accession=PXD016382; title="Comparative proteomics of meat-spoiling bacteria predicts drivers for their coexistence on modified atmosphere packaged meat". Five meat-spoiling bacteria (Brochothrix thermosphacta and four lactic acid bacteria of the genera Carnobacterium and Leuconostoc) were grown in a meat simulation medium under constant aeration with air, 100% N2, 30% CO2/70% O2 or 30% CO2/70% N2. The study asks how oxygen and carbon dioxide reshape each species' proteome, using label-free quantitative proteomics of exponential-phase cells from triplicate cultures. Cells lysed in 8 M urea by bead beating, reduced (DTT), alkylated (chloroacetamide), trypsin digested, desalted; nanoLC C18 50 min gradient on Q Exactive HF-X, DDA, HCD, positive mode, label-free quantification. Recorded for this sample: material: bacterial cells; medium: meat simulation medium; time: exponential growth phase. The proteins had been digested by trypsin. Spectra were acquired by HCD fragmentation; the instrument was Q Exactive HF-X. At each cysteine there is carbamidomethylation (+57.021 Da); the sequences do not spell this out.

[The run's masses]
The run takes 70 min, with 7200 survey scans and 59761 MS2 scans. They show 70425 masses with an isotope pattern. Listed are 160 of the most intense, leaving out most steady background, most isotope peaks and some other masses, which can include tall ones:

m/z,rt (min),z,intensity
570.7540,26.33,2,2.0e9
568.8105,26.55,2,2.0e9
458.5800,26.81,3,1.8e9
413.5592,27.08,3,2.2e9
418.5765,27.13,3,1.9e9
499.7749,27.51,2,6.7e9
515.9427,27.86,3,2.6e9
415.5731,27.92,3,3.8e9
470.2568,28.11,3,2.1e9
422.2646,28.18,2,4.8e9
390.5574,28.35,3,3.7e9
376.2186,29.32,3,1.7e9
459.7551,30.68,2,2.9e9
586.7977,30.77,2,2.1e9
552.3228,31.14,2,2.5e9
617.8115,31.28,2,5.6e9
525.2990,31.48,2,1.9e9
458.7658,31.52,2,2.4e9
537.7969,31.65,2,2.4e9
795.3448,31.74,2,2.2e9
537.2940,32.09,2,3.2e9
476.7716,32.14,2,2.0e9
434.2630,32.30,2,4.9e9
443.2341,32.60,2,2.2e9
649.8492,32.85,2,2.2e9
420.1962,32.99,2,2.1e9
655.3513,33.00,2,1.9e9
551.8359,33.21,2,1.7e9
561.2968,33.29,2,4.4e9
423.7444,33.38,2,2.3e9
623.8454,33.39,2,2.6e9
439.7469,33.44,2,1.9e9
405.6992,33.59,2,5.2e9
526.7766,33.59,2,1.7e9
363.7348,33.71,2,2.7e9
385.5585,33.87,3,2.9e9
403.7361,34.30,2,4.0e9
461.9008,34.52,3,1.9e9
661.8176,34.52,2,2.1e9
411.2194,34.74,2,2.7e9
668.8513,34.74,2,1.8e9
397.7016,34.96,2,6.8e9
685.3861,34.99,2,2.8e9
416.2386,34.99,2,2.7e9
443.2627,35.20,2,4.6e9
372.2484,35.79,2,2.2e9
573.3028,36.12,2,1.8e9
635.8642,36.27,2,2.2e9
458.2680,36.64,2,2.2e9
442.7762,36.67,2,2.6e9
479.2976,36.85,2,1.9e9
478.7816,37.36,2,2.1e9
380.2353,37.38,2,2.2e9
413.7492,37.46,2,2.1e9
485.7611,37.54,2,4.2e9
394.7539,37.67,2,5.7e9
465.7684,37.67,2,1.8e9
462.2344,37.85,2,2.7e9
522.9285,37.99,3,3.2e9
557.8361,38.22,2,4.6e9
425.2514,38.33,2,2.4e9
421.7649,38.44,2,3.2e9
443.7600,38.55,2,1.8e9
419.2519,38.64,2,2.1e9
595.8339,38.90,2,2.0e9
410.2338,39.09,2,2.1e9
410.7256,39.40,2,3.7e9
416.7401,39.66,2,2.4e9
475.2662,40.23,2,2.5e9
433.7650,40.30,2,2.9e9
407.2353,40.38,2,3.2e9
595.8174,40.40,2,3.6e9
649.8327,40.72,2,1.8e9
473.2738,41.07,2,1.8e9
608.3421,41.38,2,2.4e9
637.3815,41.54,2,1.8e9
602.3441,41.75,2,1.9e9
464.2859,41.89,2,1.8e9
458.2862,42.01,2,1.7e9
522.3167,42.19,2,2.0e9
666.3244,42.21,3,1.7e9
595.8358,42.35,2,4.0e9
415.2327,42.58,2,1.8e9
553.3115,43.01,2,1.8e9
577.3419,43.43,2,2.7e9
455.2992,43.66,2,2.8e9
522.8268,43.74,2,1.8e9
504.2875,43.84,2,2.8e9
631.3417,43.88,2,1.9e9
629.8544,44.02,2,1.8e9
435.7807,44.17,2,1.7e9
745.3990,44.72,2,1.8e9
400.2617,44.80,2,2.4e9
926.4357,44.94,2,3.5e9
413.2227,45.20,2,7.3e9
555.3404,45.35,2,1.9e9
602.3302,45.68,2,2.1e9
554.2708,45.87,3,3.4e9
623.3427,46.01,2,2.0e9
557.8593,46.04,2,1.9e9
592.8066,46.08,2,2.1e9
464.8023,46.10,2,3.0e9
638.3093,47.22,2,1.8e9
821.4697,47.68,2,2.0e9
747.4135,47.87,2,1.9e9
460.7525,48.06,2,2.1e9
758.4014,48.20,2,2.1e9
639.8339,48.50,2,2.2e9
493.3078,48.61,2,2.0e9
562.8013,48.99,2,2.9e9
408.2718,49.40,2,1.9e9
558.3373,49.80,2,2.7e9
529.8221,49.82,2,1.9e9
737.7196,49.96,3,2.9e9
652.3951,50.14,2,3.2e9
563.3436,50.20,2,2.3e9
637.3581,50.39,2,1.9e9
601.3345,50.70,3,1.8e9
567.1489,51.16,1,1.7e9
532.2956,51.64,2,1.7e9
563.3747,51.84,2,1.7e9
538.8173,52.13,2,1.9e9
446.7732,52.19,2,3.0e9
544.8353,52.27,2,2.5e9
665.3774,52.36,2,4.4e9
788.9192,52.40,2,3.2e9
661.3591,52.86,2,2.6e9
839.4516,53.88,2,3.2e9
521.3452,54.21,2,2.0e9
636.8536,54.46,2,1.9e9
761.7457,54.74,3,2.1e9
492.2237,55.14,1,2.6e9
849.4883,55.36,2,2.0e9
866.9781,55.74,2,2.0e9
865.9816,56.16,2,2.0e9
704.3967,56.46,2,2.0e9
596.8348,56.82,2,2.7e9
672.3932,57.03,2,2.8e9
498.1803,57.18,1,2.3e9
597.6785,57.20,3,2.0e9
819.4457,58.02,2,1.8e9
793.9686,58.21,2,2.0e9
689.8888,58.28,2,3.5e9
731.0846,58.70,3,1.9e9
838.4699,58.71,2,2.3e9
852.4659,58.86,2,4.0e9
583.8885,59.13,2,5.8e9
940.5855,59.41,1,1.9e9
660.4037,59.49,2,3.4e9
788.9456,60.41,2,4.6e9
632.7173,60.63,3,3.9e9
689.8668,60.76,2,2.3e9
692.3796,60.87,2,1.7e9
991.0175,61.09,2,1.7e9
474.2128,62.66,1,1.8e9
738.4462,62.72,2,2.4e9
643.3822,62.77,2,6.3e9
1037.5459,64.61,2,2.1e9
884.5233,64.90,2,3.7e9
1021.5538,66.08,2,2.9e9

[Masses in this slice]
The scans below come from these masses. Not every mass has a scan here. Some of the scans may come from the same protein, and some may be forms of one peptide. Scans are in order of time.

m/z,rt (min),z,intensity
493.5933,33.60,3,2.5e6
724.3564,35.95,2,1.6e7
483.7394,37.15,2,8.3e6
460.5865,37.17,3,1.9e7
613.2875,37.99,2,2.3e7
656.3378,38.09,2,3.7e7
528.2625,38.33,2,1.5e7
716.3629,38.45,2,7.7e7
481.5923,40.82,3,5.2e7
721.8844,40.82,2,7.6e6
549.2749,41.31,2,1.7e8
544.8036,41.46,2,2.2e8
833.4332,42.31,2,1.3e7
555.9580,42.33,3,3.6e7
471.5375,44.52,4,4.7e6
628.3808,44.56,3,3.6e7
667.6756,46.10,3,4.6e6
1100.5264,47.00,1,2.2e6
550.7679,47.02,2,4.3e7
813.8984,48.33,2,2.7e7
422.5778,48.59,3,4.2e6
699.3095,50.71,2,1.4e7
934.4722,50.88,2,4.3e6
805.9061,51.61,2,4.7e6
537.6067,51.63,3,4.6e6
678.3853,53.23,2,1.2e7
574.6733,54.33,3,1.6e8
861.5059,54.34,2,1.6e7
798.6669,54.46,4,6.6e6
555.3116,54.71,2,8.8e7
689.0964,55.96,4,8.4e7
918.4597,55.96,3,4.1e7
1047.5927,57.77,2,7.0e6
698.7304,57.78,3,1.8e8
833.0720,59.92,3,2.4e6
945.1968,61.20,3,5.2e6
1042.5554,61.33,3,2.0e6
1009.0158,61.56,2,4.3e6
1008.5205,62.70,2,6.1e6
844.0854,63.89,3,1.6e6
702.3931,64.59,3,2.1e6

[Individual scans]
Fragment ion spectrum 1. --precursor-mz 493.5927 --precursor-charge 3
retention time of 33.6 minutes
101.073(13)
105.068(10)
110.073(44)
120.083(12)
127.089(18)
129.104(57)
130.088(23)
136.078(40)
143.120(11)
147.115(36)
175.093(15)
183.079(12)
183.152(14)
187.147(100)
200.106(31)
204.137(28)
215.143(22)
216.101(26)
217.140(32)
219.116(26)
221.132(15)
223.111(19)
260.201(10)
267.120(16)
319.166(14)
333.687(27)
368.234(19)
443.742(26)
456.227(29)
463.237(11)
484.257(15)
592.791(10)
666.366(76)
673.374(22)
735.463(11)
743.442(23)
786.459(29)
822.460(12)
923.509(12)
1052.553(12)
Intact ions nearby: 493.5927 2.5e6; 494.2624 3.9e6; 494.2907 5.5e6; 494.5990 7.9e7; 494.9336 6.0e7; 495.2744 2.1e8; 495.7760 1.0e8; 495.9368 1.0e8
ID: AMEVVESDKETIK (unlikely, 35%); else something else (likely, 65%)
From: Cell division ATP-binding protein FtsE (ftsE, A0A1D2LB10), if the peptide is right
Fragment assignments: 147.115 -> y1, 260.201 -> y2, 130.088 -> y1-NH3, 175.093 -> a2

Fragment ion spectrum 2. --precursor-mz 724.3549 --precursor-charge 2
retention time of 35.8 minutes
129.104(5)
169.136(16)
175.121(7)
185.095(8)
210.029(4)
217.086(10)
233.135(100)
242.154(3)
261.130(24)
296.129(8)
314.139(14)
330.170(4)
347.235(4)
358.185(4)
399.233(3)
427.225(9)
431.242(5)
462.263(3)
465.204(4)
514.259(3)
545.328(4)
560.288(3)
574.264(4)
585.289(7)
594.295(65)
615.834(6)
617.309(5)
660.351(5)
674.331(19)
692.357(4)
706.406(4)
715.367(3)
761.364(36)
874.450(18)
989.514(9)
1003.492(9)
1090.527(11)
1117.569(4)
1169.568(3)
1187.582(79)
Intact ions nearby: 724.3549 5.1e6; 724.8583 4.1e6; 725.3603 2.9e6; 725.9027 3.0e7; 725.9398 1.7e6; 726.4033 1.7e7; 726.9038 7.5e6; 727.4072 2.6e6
ID: M[+15.9949]LPSELSGGEQQR (confident, 99%)
From: Cell division ATP-binding protein FtsE (ftsE, A0A1D2LB10)
Fragment assignments: 175.121 -> y1, 431.242 -> y3, 560.288 -> y4, 617.309 -> y5, 674.331 -> y6, 761.364 -> y7, 874.450 -> y8, 1003.492 -> y9, 1090.527 -> y10, 1187.582 -> y11, 594.295 -> y11++, 261.130 -> b2, 358.185 -> b3, 574.264 -> b5, 1169.568 -> y11-H2O, 585.289 -> y11-H2O++, 233.135 -> a2, 692.357 -> parent-CH4SO++, 185.095 -> int. PS, 217.086 -> int. SE, 296.129 -> int. PSE-H2O, 314.139 -> int. PSE, 330.170 -> int. SEL, 427.225 -> int. LPSE, 514.259 -> int. PSELS

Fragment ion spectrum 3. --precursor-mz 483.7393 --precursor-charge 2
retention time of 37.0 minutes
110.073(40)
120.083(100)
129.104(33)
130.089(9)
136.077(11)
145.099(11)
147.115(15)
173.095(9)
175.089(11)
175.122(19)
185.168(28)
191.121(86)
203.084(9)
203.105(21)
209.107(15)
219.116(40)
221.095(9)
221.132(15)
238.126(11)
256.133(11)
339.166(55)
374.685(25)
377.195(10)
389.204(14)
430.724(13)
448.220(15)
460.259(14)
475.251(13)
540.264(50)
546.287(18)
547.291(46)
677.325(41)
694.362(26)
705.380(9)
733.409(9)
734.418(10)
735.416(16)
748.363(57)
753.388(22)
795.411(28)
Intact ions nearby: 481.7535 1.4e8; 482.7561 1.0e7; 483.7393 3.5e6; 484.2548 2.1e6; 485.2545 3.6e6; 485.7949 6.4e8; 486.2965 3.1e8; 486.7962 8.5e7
ID: KCMVWDK (unlikely, 35%); else something else (likely, 65%)
From: Alpha-glycosidase (CKN69_02045, A0A7Z8D2Z7, Carnobacterium divergens), if the peptide is right
Fragment assignments: 147.115 -> y1, 448.220 -> y3, 547.291 -> y4, 130.089 -> y1-NH3

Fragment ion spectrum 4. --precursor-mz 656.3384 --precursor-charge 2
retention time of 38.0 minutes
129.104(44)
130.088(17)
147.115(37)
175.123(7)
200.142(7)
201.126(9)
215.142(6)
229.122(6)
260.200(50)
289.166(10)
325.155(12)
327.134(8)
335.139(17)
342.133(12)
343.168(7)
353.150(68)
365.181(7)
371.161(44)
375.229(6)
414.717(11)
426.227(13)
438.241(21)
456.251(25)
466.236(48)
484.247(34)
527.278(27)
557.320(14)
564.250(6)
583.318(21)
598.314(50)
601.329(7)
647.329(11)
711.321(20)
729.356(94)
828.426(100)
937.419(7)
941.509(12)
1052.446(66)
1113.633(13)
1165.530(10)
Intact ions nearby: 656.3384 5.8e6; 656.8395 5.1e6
ID: [-17.0265]-QGTTIVMATHNR (confident, 99%)
From: Cell division ATP-binding protein FtsE (ftsE, A0A1D2LB10)
Fragment assignments: 175.123 -> y1, 289.166 -> y2, 426.227 -> y3, 527.278 -> y4, 598.314 -> y5, 729.356 -> y6, 365.181 -> y6++, 828.426 -> y7, 414.717 -> y7++, 941.509 -> y8, 371.161 -> b4, 484.247 -> b5, 583.318 -> b6, 353.150 -> b4-H2O, 466.236 -> b5-H2O, 343.168 -> a4, 456.251 -> a5, 647.329 -> parent-H2O++, 215.142 -> int. TI
Likely interfering peptide: YRDEFPEDIK (2+), giving 147.115 -> y1, 260.200 -> y2, 375.229 -> y3, 564.250 -> b4, 601.329 -> y5, 711.321 -> b5, 937.419 -> b7, 1052.446 -> b8, 1165.530 -> b9

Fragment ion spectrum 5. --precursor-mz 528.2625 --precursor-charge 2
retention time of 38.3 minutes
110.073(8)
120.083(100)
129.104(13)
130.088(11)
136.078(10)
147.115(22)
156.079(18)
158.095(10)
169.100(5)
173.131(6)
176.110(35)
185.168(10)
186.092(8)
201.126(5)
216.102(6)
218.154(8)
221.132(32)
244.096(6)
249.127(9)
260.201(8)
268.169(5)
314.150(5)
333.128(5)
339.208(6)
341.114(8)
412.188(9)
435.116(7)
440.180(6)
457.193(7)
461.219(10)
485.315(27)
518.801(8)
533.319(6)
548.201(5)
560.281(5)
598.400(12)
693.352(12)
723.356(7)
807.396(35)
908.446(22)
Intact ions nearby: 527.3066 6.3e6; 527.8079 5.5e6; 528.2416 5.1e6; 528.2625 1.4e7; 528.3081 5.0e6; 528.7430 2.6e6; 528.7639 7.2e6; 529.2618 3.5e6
ID: FTNCCILK (confident, 99%)
From: Histidine phosphatase family protein (BTBSAS_20032, A0A1D2LYI1)
Fragment assignments: 147.115 -> y1, 260.201 -> y2, 533.319 -> y4, 693.352 -> y5, 807.396 -> y6, 908.446 -> y7, 249.127 -> b2, 129.104 -> y1-H2O, 130.088 -> y1-NH3, 221.132 -> a2, 216.102 -> int. TN, 435.116 -> int. NCC, 548.201 -> int. NCCI, 120.083 -> imm F

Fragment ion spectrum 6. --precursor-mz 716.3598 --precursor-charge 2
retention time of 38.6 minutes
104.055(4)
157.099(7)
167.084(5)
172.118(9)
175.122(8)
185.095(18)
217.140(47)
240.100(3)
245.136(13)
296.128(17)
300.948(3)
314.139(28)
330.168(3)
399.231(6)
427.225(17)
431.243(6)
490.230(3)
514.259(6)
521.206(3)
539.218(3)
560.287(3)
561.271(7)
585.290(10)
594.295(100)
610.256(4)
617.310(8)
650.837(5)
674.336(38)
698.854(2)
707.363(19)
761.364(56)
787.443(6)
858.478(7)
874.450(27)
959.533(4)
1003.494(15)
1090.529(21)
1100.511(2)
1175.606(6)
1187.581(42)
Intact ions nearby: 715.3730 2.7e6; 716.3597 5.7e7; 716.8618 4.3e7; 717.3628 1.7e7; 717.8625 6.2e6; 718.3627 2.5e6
Relative to scan 2, this peptide measures about 15.99 Da lighter. The peaks in common include scan 2's y5, y6, y7, y8, y9, y10, y11 and y11++. Shifted by that mass: that scan's b2 to 245.136.
ID: MLPSELSGGEQQR (confident, 99%)
From: Cell division ATP-binding protein FtsE (ftsE, A0A1D2LB10)
Fragment assignments: 175.122 -> y1, 431.243 -> y3, 560.287 -> y4, 617.310 -> y5, 674.336 -> y6, 761.364 -> y7, 874.450 -> y8, 1003.494 -> y9, 1090.529 -> y10, 1187.581 -> y11, 594.295 -> y11++, 650.837 -> y12++, 245.136 -> b2, 585.290 -> y11-H2O++, 217.140 -> a2, 157.099 -> int. PS-CO, 167.084 -> int. PS-H2O, 185.095 -> int. PS, 296.128 -> int. PSE-H2O, 314.139 -> int. PSE, 330.168 -> int. SEL, 427.225 -> int. LPSE, 514.259 -> int. PSELS, 104.055 -> imm M
Likely interfering peptide: QQDTTAIIAAEDR (2+), giving 490.230 -> y4, 561.271 -> y5, 787.443 -> y7, 858.478 -> y8, 959.533 -> y9, 1175.606 -> y11

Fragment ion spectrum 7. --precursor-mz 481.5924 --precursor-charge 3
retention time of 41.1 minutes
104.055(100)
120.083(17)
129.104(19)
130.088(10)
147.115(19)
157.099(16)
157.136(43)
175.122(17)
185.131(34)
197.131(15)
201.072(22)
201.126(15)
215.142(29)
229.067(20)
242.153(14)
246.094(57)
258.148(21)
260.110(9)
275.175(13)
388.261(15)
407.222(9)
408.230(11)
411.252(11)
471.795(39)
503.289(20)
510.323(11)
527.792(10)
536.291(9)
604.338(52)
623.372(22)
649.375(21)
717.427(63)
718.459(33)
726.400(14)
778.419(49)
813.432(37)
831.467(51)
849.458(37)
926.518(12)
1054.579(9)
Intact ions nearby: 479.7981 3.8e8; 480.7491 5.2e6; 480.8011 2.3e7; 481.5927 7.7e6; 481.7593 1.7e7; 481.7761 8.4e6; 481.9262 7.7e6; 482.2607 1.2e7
ID: VGTMGALSTDVHVR (confident, 99%)
From: Purine nucleoside phosphorylase DeoD-type (deoD, A0A1D2K8X1)
Fragment assignments: 175.122 -> y1, 411.252 -> y3, 510.323 -> y4, 726.400 -> y6, 813.432 -> y7, 407.222 -> y7++, 926.518 -> y8, 1054.579 -> y10, 527.792 -> y10++, 157.099 -> b2, 258.148 -> b3, 129.104 -> a2, 242.153 -> int. GAL, 260.110 -> int. MGA, 104.055 -> imm M
Likely interfering peptide: MNLTDLQK (2+), giving 147.115 -> y1, 246.094 -> b2, 275.175 -> y2, 388.261 -> y3, 503.289 -> y4, 604.338 -> y5, 717.427 -> y6, 831.467 -> y7

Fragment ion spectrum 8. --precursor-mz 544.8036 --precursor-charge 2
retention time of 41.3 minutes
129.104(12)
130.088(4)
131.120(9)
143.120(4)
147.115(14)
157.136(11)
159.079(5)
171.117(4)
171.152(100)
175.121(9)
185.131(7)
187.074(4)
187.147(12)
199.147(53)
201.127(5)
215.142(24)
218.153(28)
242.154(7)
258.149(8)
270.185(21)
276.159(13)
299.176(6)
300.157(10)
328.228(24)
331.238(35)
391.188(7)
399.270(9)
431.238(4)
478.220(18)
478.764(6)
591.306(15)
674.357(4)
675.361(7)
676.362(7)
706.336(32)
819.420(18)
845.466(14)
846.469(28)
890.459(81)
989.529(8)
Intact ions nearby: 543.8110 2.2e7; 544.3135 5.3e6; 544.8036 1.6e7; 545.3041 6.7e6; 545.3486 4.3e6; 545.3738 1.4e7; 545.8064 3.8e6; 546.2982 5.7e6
ID: VVAIDISDEK (confident, 99%)
From: Alcohol dehydrogenase (adhP, A0A2X0PXZ1)
Fragment assignments: 147.115 -> y1, 276.159 -> y2, 391.188 -> y3, 478.220 -> y4, 591.306 -> y5, 706.336 -> y6, 819.420 -> y7, 890.459 -> y8, 989.529 -> y9, 199.147 -> b2, 270.185 -> b3, 129.104 -> y1-H2O, 130.088 -> y1-NH3, 258.149 -> y2-H2O, 171.152 -> a2, 143.120 -> int. VA-CO, 157.136 -> int. AI-CO, 171.117 -> int. VA, 185.131 -> int. AI, 201.127 -> int. IS

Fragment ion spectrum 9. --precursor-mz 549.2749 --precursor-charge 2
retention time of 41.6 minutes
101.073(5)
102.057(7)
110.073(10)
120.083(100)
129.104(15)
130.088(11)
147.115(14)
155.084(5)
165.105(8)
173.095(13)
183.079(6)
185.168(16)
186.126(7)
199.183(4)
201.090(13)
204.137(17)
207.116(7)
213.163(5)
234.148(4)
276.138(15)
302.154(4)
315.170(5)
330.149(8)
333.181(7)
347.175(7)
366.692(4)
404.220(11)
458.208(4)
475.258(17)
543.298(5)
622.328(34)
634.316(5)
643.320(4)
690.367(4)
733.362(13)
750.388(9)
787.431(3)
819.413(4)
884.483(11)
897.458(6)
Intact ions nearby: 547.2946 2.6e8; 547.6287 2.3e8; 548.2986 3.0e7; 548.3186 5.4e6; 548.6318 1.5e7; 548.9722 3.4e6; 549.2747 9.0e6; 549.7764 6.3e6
ID: EAFQFAAEGK (confident, 99%)
From: Alcohol dehydrogenase (adhP, A0A2X0PXZ1)
Fragment assignments: 147.115 -> y1, 204.137 -> y2, 333.181 -> y3, 404.220 -> y4, 475.258 -> y5, 622.328 -> y6, 750.388 -> y7, 897.458 -> y8, 201.090 -> b2, 129.104 -> y1-H2O, 130.088 -> y1-NH3, 186.126 -> y2-H2O, 315.170 -> y3-H2O, 733.362 -> y7-NH3, 366.692 -> y7-H2O++, 183.079 -> b2-H2O, 330.149 -> b3-H2O, 458.208 -> b4-H2O, 102.057 -> a1, 173.095 -> a2, 276.138 -> int. FQ, 347.175 -> int. AFQ, 101.073 -> imm Q, 120.083 -> imm F

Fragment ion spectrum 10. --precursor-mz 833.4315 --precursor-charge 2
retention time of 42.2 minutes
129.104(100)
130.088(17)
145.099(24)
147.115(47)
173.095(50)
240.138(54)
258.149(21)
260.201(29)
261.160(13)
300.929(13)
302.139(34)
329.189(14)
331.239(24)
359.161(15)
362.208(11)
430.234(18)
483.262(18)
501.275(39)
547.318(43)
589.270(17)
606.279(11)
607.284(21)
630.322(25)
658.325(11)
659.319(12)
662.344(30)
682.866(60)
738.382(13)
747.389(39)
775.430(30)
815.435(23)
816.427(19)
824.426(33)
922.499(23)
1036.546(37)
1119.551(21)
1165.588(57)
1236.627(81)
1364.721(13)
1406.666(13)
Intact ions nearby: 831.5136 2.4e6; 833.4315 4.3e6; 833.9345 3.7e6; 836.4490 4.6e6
ID: TAEKAENFIDSEALK (confident, 99%)
From: Gfo/Idh/MocA family oxidoreductase (BTBSAS_160018, A0A1D2KBP8)
Fragment assignments: 147.115 -> y1, 260.201 -> y2, 331.239 -> y3, 547.318 -> y5, 662.344 -> y6, 775.430 -> y7, 922.499 -> y8, 1036.546 -> y9, 1165.588 -> y10, 1236.627 -> y11, 1364.721 -> y12, 682.866 -> y12++, 747.389 -> y13++, 173.095 -> b2, 302.139 -> b3, 430.234 -> b4, 501.275 -> b5, 630.322 -> b6, 1119.551 -> b10, 1406.666 -> b13, 129.104 -> y1-H2O, 130.088 -> y1-NH3, 738.382 -> y13-H2O++, 483.262 -> b5-H2O, 145.099 -> a2, 824.426 -> parent-H2O++, 240.138 -> int. EK-H2O, 258.149 -> int. EK, 329.189 -> int. AEK

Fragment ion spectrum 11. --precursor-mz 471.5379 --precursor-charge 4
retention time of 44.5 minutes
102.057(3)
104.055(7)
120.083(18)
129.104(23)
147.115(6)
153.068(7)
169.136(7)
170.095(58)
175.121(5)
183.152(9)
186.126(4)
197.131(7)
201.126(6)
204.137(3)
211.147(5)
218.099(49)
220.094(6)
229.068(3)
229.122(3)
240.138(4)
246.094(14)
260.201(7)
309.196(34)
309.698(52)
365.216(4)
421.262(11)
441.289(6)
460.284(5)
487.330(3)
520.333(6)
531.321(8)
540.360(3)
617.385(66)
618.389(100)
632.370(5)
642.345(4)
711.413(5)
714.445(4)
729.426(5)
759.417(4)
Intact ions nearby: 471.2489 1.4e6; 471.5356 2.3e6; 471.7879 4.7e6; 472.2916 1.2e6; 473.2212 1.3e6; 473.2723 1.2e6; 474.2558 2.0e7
ID: KNVVVEKPIFPTAAELK (probable, 90%)
From: Gfo/Idh/MocA family oxidoreductase (BTBSAS_160018, A0A1D2KBP8)
Fragment assignments: 147.115 -> y1, 260.201 -> y2, 460.284 -> y4, 531.321 -> y5, 632.370 -> y6, 729.426 -> y7, 365.216 -> y7++, 441.289 -> b4, 540.360 -> b5, 129.104 -> y1-H2O, 711.413 -> y7-H2O, 617.385 -> b11-H2O++, 102.057 -> imm E, 120.083 -> imm F

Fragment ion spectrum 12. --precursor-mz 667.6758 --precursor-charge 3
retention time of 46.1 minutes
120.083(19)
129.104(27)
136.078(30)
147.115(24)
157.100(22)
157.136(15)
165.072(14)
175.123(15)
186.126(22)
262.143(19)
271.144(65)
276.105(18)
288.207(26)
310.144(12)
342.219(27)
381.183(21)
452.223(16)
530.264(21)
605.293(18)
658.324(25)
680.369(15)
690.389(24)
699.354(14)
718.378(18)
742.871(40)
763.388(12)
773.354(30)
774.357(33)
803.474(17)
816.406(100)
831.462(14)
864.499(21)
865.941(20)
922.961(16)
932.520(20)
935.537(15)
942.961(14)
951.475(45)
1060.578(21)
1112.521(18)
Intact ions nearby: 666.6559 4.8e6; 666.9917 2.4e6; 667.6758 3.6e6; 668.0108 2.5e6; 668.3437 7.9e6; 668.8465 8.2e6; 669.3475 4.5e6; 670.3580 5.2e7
ID: VGNVFSADRFYNQQLDK (confident, 99%)
From: Purine nucleoside phosphorylase DeoD-type (deoD, A0A1D2K8X1)
Fragment assignments: 147.115 -> y1, 262.143 -> y2, 699.354 -> y11++, 742.871 -> y12++, 816.406 -> y13++, 865.941 -> y14++, 922.961 -> y15++, 951.475 -> y16++, 157.100 -> b2, 271.144 -> b3, 942.961 -> y16-NH3++, 658.324 -> b7-NH3, 773.354 -> b8-NH3, 129.104 -> a2, 120.083 -> imm F, 136.078 -> imm Y

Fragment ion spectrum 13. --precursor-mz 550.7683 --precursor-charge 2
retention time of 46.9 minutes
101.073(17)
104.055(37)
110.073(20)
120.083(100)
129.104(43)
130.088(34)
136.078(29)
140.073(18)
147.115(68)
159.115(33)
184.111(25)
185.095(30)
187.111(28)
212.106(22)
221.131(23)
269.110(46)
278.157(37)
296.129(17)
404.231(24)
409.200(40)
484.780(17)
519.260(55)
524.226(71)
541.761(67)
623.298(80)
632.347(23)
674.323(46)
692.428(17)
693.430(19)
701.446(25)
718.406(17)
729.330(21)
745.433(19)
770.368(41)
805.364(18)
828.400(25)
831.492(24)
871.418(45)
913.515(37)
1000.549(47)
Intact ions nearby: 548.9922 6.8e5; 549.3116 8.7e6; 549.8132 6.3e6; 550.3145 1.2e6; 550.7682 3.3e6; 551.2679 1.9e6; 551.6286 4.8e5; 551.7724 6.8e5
ID: QTTFVDMMK (confident, 99%)
From: Purine nucleoside phosphorylase DeoD-type (deoD, A0A1D2K8X1)
Fragment assignments: 147.115 -> y1, 278.157 -> y2, 409.200 -> y3, 524.226 -> y4, 623.298 -> y5, 770.368 -> y6, 871.418 -> y7, 129.104 -> y1-H2O, 130.088 -> y1-NH3, 212.106 -> b2-H2O, 674.323 -> b6-H2O, 805.364 -> b7-H2O, 101.073 -> a1, 541.761 -> parent-H2O++, 104.055 -> imm M, 120.083 -> imm F

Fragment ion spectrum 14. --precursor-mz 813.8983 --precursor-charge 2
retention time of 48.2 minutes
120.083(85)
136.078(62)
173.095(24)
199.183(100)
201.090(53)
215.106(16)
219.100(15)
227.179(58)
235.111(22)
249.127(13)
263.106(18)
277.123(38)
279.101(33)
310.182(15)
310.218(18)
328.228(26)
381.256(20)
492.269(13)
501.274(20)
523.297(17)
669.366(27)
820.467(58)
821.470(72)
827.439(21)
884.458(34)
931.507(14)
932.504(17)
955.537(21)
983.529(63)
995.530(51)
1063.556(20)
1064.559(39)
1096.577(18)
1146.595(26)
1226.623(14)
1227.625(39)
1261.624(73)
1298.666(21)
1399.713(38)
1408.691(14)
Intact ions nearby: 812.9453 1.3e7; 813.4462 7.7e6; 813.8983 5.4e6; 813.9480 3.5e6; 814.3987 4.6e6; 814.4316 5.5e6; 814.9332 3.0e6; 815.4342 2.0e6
ID: IIRDEAEGVYDFEA (confident, 99%)
From: Cell division ATP-binding protein FtsE (ftsE, A0A1D2LB10)
Fragment assignments: 219.100 -> y2, 227.179 -> b2, 827.439 -> b7, 884.458 -> b8, 983.529 -> b9, 492.269 -> b9++, 1146.595 -> b10, 1261.624 -> b11, 1408.691 -> b12, 201.090 -> y2-H2O, 199.183 -> a2, 955.537 -> a9, 235.111 -> int. DF-CO, 249.127 -> int. FE-CO, 263.106 -> int. DF, 277.123 -> int. FE, 279.101 -> int. YD, 120.083 -> imm F, 136.078 -> imm Y
Likely interfering peptide: LITAYDQPSLGGVYK (2+), giving 310.182 -> y2, 328.228 -> b3, 523.297 -> y5, 820.467 -> y8, 1063.556 -> y10, 1226.623 -> y11

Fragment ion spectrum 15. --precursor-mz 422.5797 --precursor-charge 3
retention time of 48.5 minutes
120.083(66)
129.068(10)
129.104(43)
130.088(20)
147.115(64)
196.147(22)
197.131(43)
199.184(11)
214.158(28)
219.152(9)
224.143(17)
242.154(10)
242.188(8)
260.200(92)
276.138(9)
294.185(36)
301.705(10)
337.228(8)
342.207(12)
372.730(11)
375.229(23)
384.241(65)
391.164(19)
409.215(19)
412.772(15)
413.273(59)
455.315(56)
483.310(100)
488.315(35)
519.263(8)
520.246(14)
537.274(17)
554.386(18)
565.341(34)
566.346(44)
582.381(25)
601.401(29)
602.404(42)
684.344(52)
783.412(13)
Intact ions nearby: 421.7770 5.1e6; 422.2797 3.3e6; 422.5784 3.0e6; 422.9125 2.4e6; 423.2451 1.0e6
ID: RGIGVVFQDFK (confident, 99%)
From: Cell division ATP-binding protein FtsE (ftsE, A0A1D2LB10)
Fragment assignments: 147.115 -> y1, 294.185 -> y2, 409.215 -> y3, 537.274 -> y4, 684.344 -> y5, 783.412 -> y6, 384.241 -> b4, 483.310 -> b5, 582.381 -> b6, 129.104 -> y1-H2O, 130.088 -> y1-NH3, 519.263 -> y4-H2O, 520.246 -> y4-NH3, 455.315 -> a5, 554.386 -> a6, 276.138 -> int. FQ, 391.164 -> int. FQD, 120.083 -> imm F

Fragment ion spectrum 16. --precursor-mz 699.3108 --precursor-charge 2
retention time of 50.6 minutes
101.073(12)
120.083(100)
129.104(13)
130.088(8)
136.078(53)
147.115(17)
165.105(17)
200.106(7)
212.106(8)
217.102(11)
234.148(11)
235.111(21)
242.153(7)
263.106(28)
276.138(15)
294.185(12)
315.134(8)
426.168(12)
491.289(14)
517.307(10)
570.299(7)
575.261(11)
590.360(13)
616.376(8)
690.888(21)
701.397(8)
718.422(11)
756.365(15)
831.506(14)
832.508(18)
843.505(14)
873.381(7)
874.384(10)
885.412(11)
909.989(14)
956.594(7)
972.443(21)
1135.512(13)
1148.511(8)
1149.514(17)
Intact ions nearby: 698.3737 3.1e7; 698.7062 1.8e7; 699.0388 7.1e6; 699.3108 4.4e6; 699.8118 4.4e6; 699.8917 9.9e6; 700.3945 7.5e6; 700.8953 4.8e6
ID: FDYSEGEFEFK (confident, 99%)
From: Histidine phosphatase family protein (BTBSAS_20032, A0A1D2LYI1)
Fragment assignments: 147.115 -> y1, 294.185 -> y2, 570.299 -> y4, 756.365 -> y6, 885.412 -> y7, 972.443 -> y8, 1135.512 -> y9, 263.106 -> b2, 426.168 -> b3, 129.104 -> y1-H2O, 130.088 -> y1-NH3, 235.111 -> a2, 120.083 -> imm F, 136.078 -> imm Y
Likely interfering peptide: FQSDREVGNDILQVSGLSK (3+), giving 234.148 -> y2, 276.138 -> b2, 491.289 -> y5, 590.360 -> y6, 718.422 -> y7, 831.506 -> y8, 1148.511 -> b10

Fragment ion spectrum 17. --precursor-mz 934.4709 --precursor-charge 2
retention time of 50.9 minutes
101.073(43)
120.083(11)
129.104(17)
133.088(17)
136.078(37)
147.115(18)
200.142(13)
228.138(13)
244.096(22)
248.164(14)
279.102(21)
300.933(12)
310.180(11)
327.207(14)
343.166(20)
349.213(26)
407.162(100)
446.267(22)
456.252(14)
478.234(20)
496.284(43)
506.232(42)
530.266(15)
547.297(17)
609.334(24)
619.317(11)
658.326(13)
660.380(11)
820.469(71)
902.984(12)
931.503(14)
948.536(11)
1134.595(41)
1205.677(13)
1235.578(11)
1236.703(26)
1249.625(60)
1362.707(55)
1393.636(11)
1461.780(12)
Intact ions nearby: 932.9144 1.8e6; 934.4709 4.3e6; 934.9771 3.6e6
ID: YDQVLN[+0.9840]GEQPNIFTTK (confident, 99%)
From: Gfo/Idh/MocA family oxidoreductase (BTBSAS_160018, A0A1D2KBP8)
Fragment assignments: 147.115 -> y1, 248.164 -> y2, 349.213 -> y3, 496.284 -> y4, 820.469 -> y7, 948.536 -> y8, 1134.595 -> y10, 1249.625 -> y11, 1362.707 -> y12, 1461.780 -> y13, 279.102 -> b2, 407.162 -> b3, 506.232 -> b4, 619.317 -> b5, 129.104 -> y1-H2O, 931.503 -> y8-NH3, 478.234 -> a4, 200.142 -> int. QV-CO, 228.138 -> int. QV, 244.096 -> int. DQ, 343.166 -> int. DQV, 456.252 -> int. DQVL, 101.073 -> imm Q, 120.083 -> imm F, 136.078 -> imm Y

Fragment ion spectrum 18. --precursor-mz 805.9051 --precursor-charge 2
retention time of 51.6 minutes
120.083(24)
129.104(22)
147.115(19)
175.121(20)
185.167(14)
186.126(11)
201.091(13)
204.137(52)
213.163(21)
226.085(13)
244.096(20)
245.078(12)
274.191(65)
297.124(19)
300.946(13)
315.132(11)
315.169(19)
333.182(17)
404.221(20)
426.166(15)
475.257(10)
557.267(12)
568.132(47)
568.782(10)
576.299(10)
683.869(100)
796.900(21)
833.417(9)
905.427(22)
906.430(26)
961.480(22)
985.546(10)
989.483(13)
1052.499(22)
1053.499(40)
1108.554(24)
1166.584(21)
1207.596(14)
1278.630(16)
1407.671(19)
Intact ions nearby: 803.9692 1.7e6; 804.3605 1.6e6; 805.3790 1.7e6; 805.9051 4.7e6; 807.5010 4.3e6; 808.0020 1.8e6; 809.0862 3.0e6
Relative to scan 9, this peptide measures about 513.26 Da heavier. Shared peaks include that scan's y1, y2, y3, y4 and y5.
ID: EDLREAFQFAAEGK (confident, 99%)
From: Alcohol dehydrogenase (adhP, A0A2X0PXZ1)
Fragment assignments: 147.115 -> y1, 204.137 -> y2, 333.182 -> y3, 404.221 -> y4, 475.257 -> y5, 683.869 -> y12++, 245.078 -> b2, 989.483 -> b8, 568.782 -> b9++, 1207.596 -> b10, 1278.630 -> b11, 1407.671 -> b12, 129.104 -> y1-H2O, 186.126 -> y2-H2O, 315.169 -> y3-H2O, 796.900 -> parent-H2O++, 201.091 -> int. EA, 120.083 -> imm F
Likely interfering peptide: ENAELFVDDLCQR (2+), giving 175.121 -> y1, 244.096 -> b2, 315.132 -> b3, 557.267 -> b5, 576.299 -> y4, 905.427 -> y7, 1052.499 -> y8

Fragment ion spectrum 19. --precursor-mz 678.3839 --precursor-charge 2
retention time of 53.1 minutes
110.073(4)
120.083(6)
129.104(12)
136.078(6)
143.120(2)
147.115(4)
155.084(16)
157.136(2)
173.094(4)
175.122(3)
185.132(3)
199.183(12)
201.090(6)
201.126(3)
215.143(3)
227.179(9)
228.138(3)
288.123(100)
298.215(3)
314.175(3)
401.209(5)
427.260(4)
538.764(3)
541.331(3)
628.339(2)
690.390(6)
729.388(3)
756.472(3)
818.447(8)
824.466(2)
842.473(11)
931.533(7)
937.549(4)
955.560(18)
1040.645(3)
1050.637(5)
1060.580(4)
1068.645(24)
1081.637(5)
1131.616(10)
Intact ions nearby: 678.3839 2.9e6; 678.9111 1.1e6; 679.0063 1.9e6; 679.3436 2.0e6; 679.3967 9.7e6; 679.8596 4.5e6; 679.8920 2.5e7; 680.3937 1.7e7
ID: KGEIAETILLPGD (probable, 90%)
From: Purine nucleoside phosphorylase DeoD-type (deoD, A0A1D2K8X1)
Fragment assignments: 288.123 -> y3, 401.209 -> y4, 628.339 -> b6, 729.388 -> b7, 842.473 -> b8, 955.560 -> b9, 1068.645 -> b10, 824.466 -> b8-H2O, 937.549 -> b9-H2O, 1050.637 -> b10-H2O, 1040.645 -> a10, 155.084 -> int. PG, 157.136 -> int. IA-CO, 173.094 -> int. AE-CO, 185.132 -> int. IA, 199.183 -> int. IL-CO, 201.090 -> int. AE, 215.143 -> int. TI, 227.179 -> int. IL, 314.175 -> int. EIA

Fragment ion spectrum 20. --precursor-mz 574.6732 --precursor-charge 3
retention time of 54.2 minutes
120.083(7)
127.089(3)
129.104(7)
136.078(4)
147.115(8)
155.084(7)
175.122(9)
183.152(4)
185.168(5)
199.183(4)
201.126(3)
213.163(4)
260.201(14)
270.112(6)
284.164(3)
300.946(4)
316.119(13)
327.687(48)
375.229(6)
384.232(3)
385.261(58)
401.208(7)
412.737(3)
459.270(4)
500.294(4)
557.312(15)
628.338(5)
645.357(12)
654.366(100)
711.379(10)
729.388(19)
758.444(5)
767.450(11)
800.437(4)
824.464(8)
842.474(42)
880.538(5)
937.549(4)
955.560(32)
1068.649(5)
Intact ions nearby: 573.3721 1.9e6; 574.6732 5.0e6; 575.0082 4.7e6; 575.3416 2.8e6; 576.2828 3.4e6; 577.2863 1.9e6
Against scan 19, the neutral mass is about 366.24 Da heavier. Recurring here: scan 19's b6, b7, b8, b9 and b10. Shifted by that mass: scan 19's y3 to 654.366 (y6 here), y4 to 767.450 (y7 here).
ID: KGEIAETILLPGDPLR (confident, 99%)
From: Purine nucleoside phosphorylase DeoD-type (deoD, A0A1D2K8X1)
Fragment assignments: 175.122 -> y1, 385.261 -> y3, 500.294 -> y4, 557.312 -> y5, 654.366 -> y6, 327.687 -> y6++, 767.450 -> y7, 384.232 -> y7++, 880.538 -> y8, 628.338 -> b6, 729.388 -> b7, 842.474 -> b8, 955.560 -> b9, 1068.649 -> b10, 711.379 -> b7-H2O, 824.464 -> b8-H2O, 412.737 -> b8-H2O++, 937.549 -> b9-H2O, 127.089 -> int. PG-CO, 155.084 -> int. PG, 270.112 -> int. PGD

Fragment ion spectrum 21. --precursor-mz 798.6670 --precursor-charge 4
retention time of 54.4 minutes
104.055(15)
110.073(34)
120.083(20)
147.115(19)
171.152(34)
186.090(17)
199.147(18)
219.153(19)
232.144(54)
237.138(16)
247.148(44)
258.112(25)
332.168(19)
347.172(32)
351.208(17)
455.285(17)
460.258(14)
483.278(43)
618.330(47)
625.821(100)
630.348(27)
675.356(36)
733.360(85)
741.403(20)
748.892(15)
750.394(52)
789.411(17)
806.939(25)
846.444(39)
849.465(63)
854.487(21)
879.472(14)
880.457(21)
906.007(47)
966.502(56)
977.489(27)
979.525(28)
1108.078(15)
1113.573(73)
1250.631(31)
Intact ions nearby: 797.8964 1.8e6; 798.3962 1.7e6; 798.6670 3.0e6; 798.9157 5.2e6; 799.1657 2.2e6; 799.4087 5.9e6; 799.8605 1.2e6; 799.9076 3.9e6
ID: VVPIVHNRPIEDVNDIM[+15.9949]QEMIDGTIN[+0.9840]GR (probable, 90%)
From: Alcohol dehydrogenase (adhP, A0A2X0PXZ1)
Fragment assignments: 232.144 -> y2, 347.172 -> y3, 460.258 -> y4, 618.330 -> y6, 733.360 -> y7, 846.444 -> y8, 977.489 -> y9, 199.147 -> b2, 849.465 -> b15++, 906.007 -> b16++, 979.525 -> b17++, 1108.078 -> b19++, 171.152 -> a2, 237.138 -> int. VH, 258.112 -> int. QE, 104.055 -> imm M, 110.073 -> imm H

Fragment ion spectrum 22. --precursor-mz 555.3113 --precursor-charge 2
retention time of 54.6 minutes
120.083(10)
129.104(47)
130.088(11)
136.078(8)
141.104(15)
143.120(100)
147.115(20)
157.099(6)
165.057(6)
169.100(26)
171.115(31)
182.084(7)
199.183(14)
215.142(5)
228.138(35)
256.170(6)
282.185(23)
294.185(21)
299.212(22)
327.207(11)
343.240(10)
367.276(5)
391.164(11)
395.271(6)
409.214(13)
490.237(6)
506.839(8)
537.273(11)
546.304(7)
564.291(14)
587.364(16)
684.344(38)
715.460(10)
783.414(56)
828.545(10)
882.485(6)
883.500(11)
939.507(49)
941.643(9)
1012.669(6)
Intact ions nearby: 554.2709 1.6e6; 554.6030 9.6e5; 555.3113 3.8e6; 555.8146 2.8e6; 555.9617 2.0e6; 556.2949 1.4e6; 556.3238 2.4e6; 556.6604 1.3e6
Against scan 15, this peptide measures about 156.11 Da lighter. Recurring here: scan 15's y1, y2, y3, y4, y5 and y6. Shifted by that mass: that scan's b4 to 228.138 (b3 here), b5 to 327.207 (b4 here).
ID: GIGVVFQDFK (confident, 99%)
From: Cell division ATP-binding protein FtsE (ftsE, A0A1D2LB10)
Fragment assignments: 147.115 -> y1, 294.185 -> y2, 409.214 -> y3, 537.273 -> y4, 684.344 -> y5, 783.414 -> y6, 882.485 -> y7, 939.507 -> y8, 171.115 -> b2, 228.138 -> b3, 327.207 -> b4, 129.104 -> y1-H2O, 130.088 -> y1-NH3, 143.120 -> a2, 299.212 -> a4, 546.304 -> parent-H2O++, 157.099 -> int. GV, 256.170 -> int. GVV, 391.164 -> int. FQD, 490.237 -> int. VFQD, 120.083 -> imm F

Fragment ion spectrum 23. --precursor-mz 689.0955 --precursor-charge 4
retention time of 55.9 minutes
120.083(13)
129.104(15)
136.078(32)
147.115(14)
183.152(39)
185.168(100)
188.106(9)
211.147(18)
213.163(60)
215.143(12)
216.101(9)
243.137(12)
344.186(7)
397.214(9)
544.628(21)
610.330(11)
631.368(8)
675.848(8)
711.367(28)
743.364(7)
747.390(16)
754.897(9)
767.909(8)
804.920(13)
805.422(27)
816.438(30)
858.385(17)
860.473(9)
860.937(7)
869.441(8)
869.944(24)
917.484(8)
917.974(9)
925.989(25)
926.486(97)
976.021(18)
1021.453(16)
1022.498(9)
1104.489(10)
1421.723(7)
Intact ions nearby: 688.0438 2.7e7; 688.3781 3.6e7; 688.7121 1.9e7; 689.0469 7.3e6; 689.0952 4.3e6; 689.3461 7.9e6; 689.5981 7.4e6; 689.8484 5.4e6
ID: NTFSHGVDYTPIADFDLLHTAYQK (probable, 90%)
From: Purine nucleoside phosphorylase DeoD-type (deoD, A0A1D2K8X1)
Fragment assignments: 147.115 -> y1, 610.330 -> y5, 747.390 -> y6, 860.473 -> y7, 675.848 -> y11++, 1421.723 -> y12, 711.367 -> y12++, 767.909 -> y13++, 816.438 -> y14++, 544.628 -> y14+++, 216.101 -> b2, 743.364 -> b7, 858.385 -> b8, 1021.453 -> b9, 129.104 -> y1-H2O, 1104.489 -> b10-H2O, 188.106 -> a2, 397.214 -> int. PIAD, 120.083 -> imm F, 136.078 -> imm Y

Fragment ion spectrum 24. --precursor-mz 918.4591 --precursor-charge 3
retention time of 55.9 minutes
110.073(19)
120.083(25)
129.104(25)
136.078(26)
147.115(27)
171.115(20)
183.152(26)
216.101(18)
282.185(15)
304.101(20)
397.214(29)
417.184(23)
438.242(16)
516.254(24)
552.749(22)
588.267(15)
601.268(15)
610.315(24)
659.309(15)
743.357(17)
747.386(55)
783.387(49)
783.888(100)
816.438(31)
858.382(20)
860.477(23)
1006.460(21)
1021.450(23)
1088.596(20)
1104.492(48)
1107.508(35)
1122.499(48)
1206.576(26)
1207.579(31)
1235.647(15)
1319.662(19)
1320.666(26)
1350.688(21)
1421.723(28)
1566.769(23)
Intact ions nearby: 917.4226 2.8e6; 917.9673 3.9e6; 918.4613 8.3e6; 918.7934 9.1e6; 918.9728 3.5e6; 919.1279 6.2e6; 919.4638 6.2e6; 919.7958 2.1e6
The same neutral mass as scan 23, at another charge and at about the same time. Shared peaks include that scan's b7, b8, b9, y1, y6, y7, y12 and y14++.
ID: NTFSHGVDYTPIADFDLLHTAYQK (confident, 99%)
From: Purine nucleoside phosphorylase DeoD-type (deoD, A0A1D2K8X1)
Fragment assignments: 147.115 -> y1, 438.242 -> y3, 747.386 -> y6, 860.477 -> y7, 1088.596 -> y9, 1235.647 -> y10, 1350.688 -> y11, 1421.723 -> y12, 816.438 -> y14++, 216.101 -> b2, 743.357 -> b7, 858.382 -> b8, 1021.450 -> b9, 1122.499 -> b10, 129.104 -> y1-H2O, 1104.492 -> b10-H2O, 552.749 -> b10-H2O++, 601.268 -> b11-H2O++, 282.185 -> int. PIA, 397.214 -> int. PIAD, 659.309 -> int. PIADFD, 110.073 -> imm H, 120.083 -> imm F, 136.078 -> imm Y
Likely interfering peptide: GMDIVIVTTANTDEEAR (2+), giving 304.101 -> b3, 417.184 -> b4, 516.254 -> b5, 1006.460 -> y9, 1107.508 -> y10, 1206.576 -> y11, 1319.662 -> y12

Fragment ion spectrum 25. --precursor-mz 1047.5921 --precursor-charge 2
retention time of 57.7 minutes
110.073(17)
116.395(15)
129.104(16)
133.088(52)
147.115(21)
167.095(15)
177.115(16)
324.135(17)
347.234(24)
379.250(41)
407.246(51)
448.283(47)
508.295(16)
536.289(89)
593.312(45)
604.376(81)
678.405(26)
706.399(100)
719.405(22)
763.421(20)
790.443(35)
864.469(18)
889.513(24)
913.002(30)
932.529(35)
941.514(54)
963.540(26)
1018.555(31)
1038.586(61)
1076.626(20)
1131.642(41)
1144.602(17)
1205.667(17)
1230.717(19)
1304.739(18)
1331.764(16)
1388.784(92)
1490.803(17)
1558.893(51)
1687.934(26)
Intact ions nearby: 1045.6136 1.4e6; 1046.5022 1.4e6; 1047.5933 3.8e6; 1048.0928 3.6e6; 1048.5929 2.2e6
ID: VLGHEGIGTVIEVADGVTSLK (confident, 99%)
From: Alcohol dehydrogenase (adhP, A0A2X0PXZ1)
Fragment assignments: 147.115 -> y1, 347.234 -> y3, 448.283 -> y4, 604.376 -> y6, 719.405 -> y7, 790.443 -> y8, 889.513 -> y9, 1018.555 -> y10, 1131.642 -> y11, 1230.717 -> y12, 1331.764 -> y13, 1388.784 -> y14, 1558.893 -> y16, 1687.934 -> y17, 913.002 -> y18++, 941.514 -> y19++, 407.246 -> b4, 536.289 -> b5, 593.312 -> b6, 706.399 -> b7, 763.421 -> b8, 864.469 -> b9, 963.540 -> b10, 1076.626 -> b11, 1205.667 -> b12, 1304.739 -> b13, 1490.803 -> b15, 129.104 -> y1-H2O, 379.250 -> a4, 508.295 -> a5, 678.405 -> a7, 1038.586 -> parent-H2O++, 324.135 -> int. GHE, 110.073 -> imm H

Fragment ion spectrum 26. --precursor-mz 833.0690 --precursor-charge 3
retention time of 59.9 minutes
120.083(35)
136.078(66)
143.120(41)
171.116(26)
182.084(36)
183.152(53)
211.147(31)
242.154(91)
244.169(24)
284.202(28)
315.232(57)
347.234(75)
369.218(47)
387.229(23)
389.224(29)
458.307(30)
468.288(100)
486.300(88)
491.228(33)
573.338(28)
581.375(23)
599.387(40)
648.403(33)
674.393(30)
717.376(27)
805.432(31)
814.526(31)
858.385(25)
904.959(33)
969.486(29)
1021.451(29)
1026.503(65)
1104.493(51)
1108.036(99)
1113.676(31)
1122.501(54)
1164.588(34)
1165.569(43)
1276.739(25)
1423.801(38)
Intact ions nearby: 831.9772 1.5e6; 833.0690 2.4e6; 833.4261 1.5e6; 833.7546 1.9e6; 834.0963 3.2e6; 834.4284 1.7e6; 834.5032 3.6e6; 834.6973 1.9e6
Compared with scan 23, this peptide measures about 256.17 Da lighter. Shared peaks include scan 23's b8 and b9. Shifted by that mass: scan 23's y6 to 491.228 (y4 here), y12 to 1165.569 (y10 here).
ID: NTFSHGVDYTPIADFDLLHTAY (probable, 90%)
From: Purine nucleoside phosphorylase DeoD-type (deoD, A0A1D2K8X1)
Fragment assignments: 182.084 -> y1, 491.228 -> y4, 1165.569 -> y10, 858.385 -> b8, 1021.451 -> b9, 1122.501 -> b10, 1104.493 -> b10-H2O, 120.083 -> imm F, 136.078 -> imm Y

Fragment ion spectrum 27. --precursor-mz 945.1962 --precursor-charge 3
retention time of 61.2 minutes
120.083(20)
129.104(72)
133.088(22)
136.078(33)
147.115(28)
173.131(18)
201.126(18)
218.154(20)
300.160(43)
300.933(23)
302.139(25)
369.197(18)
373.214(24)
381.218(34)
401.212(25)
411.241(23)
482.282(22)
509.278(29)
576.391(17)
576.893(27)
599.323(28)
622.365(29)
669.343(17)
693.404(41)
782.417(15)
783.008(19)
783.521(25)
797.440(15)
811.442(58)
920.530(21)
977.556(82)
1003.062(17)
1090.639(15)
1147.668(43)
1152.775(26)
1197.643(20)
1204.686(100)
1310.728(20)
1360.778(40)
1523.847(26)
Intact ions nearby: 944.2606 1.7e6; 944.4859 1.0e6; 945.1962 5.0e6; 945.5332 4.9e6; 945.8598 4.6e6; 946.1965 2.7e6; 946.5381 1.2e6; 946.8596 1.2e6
ID: VSDVKPGQW[+15.9949]LAIYGVGGLGNLALQYAK (likely, 70%); else something else (unlikely, 30%)
From: Alcohol dehydrogenase (adhP, A0A2X0PXZ1), if the peptide is right
Fragment assignments: 147.115 -> y1, 218.154 -> y2, 381.218 -> y3, 509.278 -> y4, 622.365 -> y5, 693.404 -> y6, 920.530 -> y8, 977.556 -> y9, 1090.639 -> y10, 1147.668 -> y11, 1204.686 -> y12, 1360.778 -> y14, 1523.847 -> y15, 302.139 -> b3, 401.212 -> b4, 811.442 -> b8, 1197.643 -> b11, 599.323 -> b11++, 1310.728 -> b12, 129.104 -> y1-H2O, 201.126 -> y2-NH3, 373.214 -> a4, 411.241 -> int. KPGQ, 669.343 -> int. PGQW[+15.9949]LA, 136.078 -> imm Y

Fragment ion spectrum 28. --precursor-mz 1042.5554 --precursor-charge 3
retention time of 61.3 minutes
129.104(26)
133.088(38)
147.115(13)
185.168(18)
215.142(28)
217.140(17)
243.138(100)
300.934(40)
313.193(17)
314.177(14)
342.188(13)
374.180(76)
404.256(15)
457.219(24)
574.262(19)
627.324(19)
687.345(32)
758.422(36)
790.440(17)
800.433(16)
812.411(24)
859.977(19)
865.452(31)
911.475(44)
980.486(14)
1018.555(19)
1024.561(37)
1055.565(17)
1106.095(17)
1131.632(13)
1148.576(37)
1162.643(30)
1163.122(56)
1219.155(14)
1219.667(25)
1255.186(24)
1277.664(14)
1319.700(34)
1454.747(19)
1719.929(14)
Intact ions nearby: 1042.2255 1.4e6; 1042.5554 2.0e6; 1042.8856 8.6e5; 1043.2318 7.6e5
ID: DGDFGEVPGRVLGHEGIGTVIEVADGVTSLK as its M+2 isotope (possible, 45%); else something else (possible, 55%)
From: Alcohol dehydrogenase (adhP, A0A2X0PXZ1), if the peptide is right
Fragment assignments: 147.115 -> y1, 790.440 -> y8, 1018.555 -> y10, 1131.632 -> y11

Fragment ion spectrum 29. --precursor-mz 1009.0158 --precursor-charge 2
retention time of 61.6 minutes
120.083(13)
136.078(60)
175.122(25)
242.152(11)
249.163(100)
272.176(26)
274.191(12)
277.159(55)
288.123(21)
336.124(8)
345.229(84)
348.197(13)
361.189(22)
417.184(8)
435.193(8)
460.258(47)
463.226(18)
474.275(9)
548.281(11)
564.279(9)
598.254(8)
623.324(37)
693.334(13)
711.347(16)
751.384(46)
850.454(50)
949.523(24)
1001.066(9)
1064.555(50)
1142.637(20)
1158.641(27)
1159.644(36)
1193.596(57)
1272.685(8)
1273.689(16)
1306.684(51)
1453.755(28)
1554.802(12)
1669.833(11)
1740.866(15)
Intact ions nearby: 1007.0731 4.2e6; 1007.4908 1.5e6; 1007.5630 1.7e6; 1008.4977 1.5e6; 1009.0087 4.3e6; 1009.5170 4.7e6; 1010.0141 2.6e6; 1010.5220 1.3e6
ID: YIADTFLEDVVQYN[+0.9840]AVR (confident, 99%)
From: Purine nucleoside phosphorylase DeoD-type (deoD, A0A1D2K8X1)
Fragment assignments: 175.122 -> y1, 274.191 -> y2, 345.229 -> y3, 460.258 -> y4, 623.324 -> y5, 751.384 -> y6, 850.454 -> y7, 949.523 -> y8, 1064.555 -> y9, 1193.596 -> y10, 1306.684 -> y11, 1453.755 -> y12, 1554.802 -> y13, 1669.833 -> y14, 1740.866 -> y15, 277.159 -> b2, 348.197 -> b3, 463.226 -> b4, 564.279 -> b5, 711.347 -> b6, 693.334 -> b6-H2O, 249.163 -> a2, 288.123 -> int. ADT, 435.193 -> int. ADTF, 120.083 -> imm F, 136.078 -> imm Y

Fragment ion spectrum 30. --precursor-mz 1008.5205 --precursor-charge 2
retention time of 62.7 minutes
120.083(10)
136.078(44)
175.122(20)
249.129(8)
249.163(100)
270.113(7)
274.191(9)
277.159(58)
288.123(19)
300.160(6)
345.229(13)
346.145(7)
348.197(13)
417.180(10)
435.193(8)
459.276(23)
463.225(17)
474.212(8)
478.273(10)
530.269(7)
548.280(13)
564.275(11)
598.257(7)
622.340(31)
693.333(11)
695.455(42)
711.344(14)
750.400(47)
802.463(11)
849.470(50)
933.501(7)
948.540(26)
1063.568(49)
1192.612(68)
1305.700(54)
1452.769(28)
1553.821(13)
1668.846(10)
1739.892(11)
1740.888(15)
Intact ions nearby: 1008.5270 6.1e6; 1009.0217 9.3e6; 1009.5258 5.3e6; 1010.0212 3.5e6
Against scan 29, this peptide measures about 0.99 Da lighter. Recurring here: scan 29's b2, b3, b4, b5, b6, y1, y2 and y3. Shifted by that mass: that scan's y4 to 459.276, y5 to 622.340, y6 to 750.400, y7 to 849.470, y8 to 948.540.
ID: YIADTFLEDVVQYNAVR (confident, 99%)
From: Purine nucleoside phosphorylase DeoD-type (deoD, A0A1D2K8X1)
Fragment assignments: 175.122 -> y1, 274.191 -> y2, 345.229 -> y3, 459.276 -> y4, 622.340 -> y5, 750.400 -> y6, 849.470 -> y7, 948.540 -> y8, 1063.568 -> y9, 1192.612 -> y10, 1305.700 -> y11, 1452.769 -> y12, 1553.821 -> y13, 1668.846 -> y14, 1739.892 -> y15, 277.159 -> b2, 348.197 -> b3, 463.225 -> b4, 564.275 -> b5, 711.344 -> b6, 693.333 -> b6-H2O, 249.163 -> a2, 249.129 -> int. TF, 270.113 -> int. ADT-H2O, 288.123 -> int. ADT, 300.160 -> int. IAD, 435.193 -> int. ADTF, 120.083 -> imm F, 136.078 -> imm Y, 1740.888 -> y15 isotope

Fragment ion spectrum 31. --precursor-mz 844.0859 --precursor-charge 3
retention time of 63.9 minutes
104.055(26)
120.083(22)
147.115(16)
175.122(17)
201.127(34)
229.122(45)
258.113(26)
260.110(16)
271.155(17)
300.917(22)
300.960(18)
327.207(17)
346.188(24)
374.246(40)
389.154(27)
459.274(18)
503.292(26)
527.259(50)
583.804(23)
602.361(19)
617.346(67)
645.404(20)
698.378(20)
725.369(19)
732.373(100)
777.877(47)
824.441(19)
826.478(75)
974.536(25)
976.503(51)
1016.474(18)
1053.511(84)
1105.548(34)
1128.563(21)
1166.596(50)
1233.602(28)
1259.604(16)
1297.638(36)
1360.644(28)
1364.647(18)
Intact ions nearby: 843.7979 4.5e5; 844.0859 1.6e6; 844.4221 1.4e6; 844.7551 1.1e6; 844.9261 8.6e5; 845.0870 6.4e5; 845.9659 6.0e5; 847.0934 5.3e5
ID: NRPIEDVNDIMQEMIDGTINGR (confident, 99%)
From: Alcohol dehydrogenase (adhP, A0A2X0PXZ1)
Fragment assignments: 175.122 -> y1, 346.188 -> y3, 459.274 -> y4, 617.346 -> y6, 732.373 -> y7, 976.503 -> y9, 1105.548 -> y10, 1233.602 -> y11, 1364.647 -> y12, 271.155 -> b2, 725.369 -> b6, 824.441 -> b7, 1053.511 -> b9, 527.259 -> b9++, 1166.596 -> b10, 583.804 -> b10++, 1297.638 -> b11, 777.877 -> b13++, 1016.474 -> y18-H2O++, 201.127 -> int. DI-CO, 229.122 -> int. DI, 258.113 -> int. QE, 260.110 -> int. MQ, 389.154 -> int. MQE, 104.055 -> imm M

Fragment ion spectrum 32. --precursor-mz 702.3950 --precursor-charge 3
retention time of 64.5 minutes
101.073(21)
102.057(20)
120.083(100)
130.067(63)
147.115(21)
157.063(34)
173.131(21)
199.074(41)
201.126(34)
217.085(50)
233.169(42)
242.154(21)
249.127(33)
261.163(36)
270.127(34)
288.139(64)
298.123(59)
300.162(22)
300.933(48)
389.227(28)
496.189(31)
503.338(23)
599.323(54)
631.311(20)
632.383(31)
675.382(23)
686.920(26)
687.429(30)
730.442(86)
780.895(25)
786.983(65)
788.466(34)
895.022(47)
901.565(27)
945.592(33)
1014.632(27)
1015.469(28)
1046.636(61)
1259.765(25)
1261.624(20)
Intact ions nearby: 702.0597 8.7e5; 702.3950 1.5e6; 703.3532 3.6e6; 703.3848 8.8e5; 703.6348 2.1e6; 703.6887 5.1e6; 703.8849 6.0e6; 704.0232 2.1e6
ID: EWSELSLNVTTLVESLRK as its M+1 isotope (probable, 90%)
From: Gfo/Idh/MocA family oxidoreductase (BTBSAS_160018, A0A1D2KBP8)
Fragment assignments: 147.115 -> y1, 503.338 -> y4, 632.383 -> y5, 945.592 -> y8, 1046.636 -> y9, 686.920 -> y12++, 730.442 -> y13++, 786.983 -> y14++, 895.022 -> y16++, 298.123 -> b2-H2O, 102.057 -> a1, 288.139 -> a2

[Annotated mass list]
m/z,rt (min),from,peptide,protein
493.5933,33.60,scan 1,AMEVVESDKETIK (only a guess),"ftsE, if the peptide is right"
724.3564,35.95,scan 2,M[+15.9949]LPSELSGGEQQR,ftsE
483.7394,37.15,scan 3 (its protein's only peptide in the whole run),KCMVWDK (only a guess),"Alpha-glycosidase (A0A7Z8D2Z7), if the peptide is right (rests on one peptide)"
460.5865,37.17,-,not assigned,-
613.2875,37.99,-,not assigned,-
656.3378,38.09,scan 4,[-17.0265]-QGTTIVMATHNR,ftsE
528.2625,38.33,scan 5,FTNCCILK,Histidine phosphatase family protein (A0A1D2LYI1)
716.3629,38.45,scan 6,MLPSELSGGEQQR,ftsE
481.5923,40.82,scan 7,VGTMGALSTDVHVR,deoD
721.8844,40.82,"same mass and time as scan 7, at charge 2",VGTMGALSTDVHVR,deoD
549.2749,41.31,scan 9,EAFQFAAEGK,adhP
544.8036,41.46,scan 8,VVAIDISDEK,adhP
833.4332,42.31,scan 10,TAEKAENFIDSEALK,Gfo/Idh/MocA family oxidoreductase (A0A1D2KBP8)
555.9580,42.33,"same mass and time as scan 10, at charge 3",TAEKAENFIDSEALK,Gfo/Idh/MocA family oxidoreductase (A0A1D2KBP8)
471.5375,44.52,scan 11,KNVVVEKPIFPTAAELK,Gfo/Idh/MocA family oxidoreductase (A0A1D2KBP8)
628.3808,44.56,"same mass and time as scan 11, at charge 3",KNVVVEKPIFPTAAELK,Gfo/Idh/MocA family oxidoreductase (A0A1D2KBP8)
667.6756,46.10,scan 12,VGNVFSADRFYNQQLDK,deoD
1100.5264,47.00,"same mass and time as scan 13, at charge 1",QTTFVDMMK,deoD
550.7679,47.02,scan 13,QTTFVDMMK,deoD
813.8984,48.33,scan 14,IIRDEAEGVYDFEA,ftsE
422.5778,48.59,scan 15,RGIGVVFQDFK,ftsE
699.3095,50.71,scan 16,FDYSEGEFEFK,Histidine phosphatase family protein (A0A1D2LYI1)
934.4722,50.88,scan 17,YDQVLN[+0.9840]GEQPNIFTTK,Gfo/Idh/MocA family oxidoreductase (A0A1D2KBP8)
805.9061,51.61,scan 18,EDLREAFQFAAEGK,adhP
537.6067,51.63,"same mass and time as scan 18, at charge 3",EDLREAFQFAAEGK,adhP
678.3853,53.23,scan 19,KGEIAETILLPGD,deoD
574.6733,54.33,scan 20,KGEIAETILLPGDPLR,deoD
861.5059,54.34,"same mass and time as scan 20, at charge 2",KGEIAETILLPGDPLR,deoD
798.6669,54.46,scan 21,VVPIVHNRPIEDVNDIM[+15.9949]QEMIDGTIN[+0.9840]GR,adhP
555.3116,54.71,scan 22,GIGVVFQDFK,ftsE
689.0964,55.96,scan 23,NTFSHGVDYTPIADFDLLHTAYQK,deoD
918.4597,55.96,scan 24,NTFSHGVDYTPIADFDLLHTAYQK,deoD
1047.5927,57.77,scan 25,VLGHEGIGTVIEVADGVTSLK,adhP
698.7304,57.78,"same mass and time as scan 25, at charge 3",VLGHEGIGTVIEVADGVTSLK,adhP
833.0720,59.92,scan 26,NTFSHGVDYTPIADFDLLHTAY,deoD
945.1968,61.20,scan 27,VSDVKPGQW[+15.9949]LAIYGVGGLGNLALQYAK (uncertain),"adhP, if the peptide is right"
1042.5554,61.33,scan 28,DGDFGEVPGRVLGHEGIGTVIEVADGVTSLK as its M+2 isotope (only a guess),"adhP, if the peptide is right"
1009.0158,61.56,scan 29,YIADTFLEDVVQYN[+0.9840]AVR,deoD
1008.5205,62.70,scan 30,YIADTFLEDVVQYNAVR,deoD
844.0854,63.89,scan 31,NRPIEDVNDIMQEMIDGTINGR,adhP
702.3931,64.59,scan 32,EWSELSLNVTTLVESLRK as its M+1 isotope,Gfo/Idh/MocA family oxidoreductase (A0A1D2KBP8)

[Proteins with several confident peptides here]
- Scans 2, 4, 6, 14, 15 and 22: 5 peptides of Cell division ATP-binding protein FtsE (ftsE, A0A1D2LB10). These scans cover residues 79-89, 133-145, 186-197 and 215-228 of its 228 residues. Scan 1 may belong here too.
- Scans 5 and 16: 2 peptides of Histidine phosphatase family protein (BTBSAS_20032, A0A1D2LYI1). These scans cover residues 168-186 of its 193 residues.
- Scans 7, 12, 13, 19, 20, 23, 24, 26, 29 and 30: 8 peptides of Purine nucleoside phosphorylase DeoD-type (deoD, A0A1D2K8X1). These scans cover residues 9-24, 27-43, 88-101, 118-141, 151-167 and 218-226 of its 235 residues.
- Scans 8, 9, 18, 21, 25 and 31: 6 peptides of Alcohol dehydrogenase (adhP, A0A2X0PXZ1). These scans cover residues 57-77, 191-200 and 290-331 of its 338 residues. Scans 27 and 28 may belong here too.
- Scans 10, 11, 17 and 32: 4 peptides of Gfo/Idh/MocA family oxidoreductase (BTBSAS_160018, A0A1D2KBP8). These scans cover residues 35-49, 90-106, 158-173 and 307-324 of its 331 residues.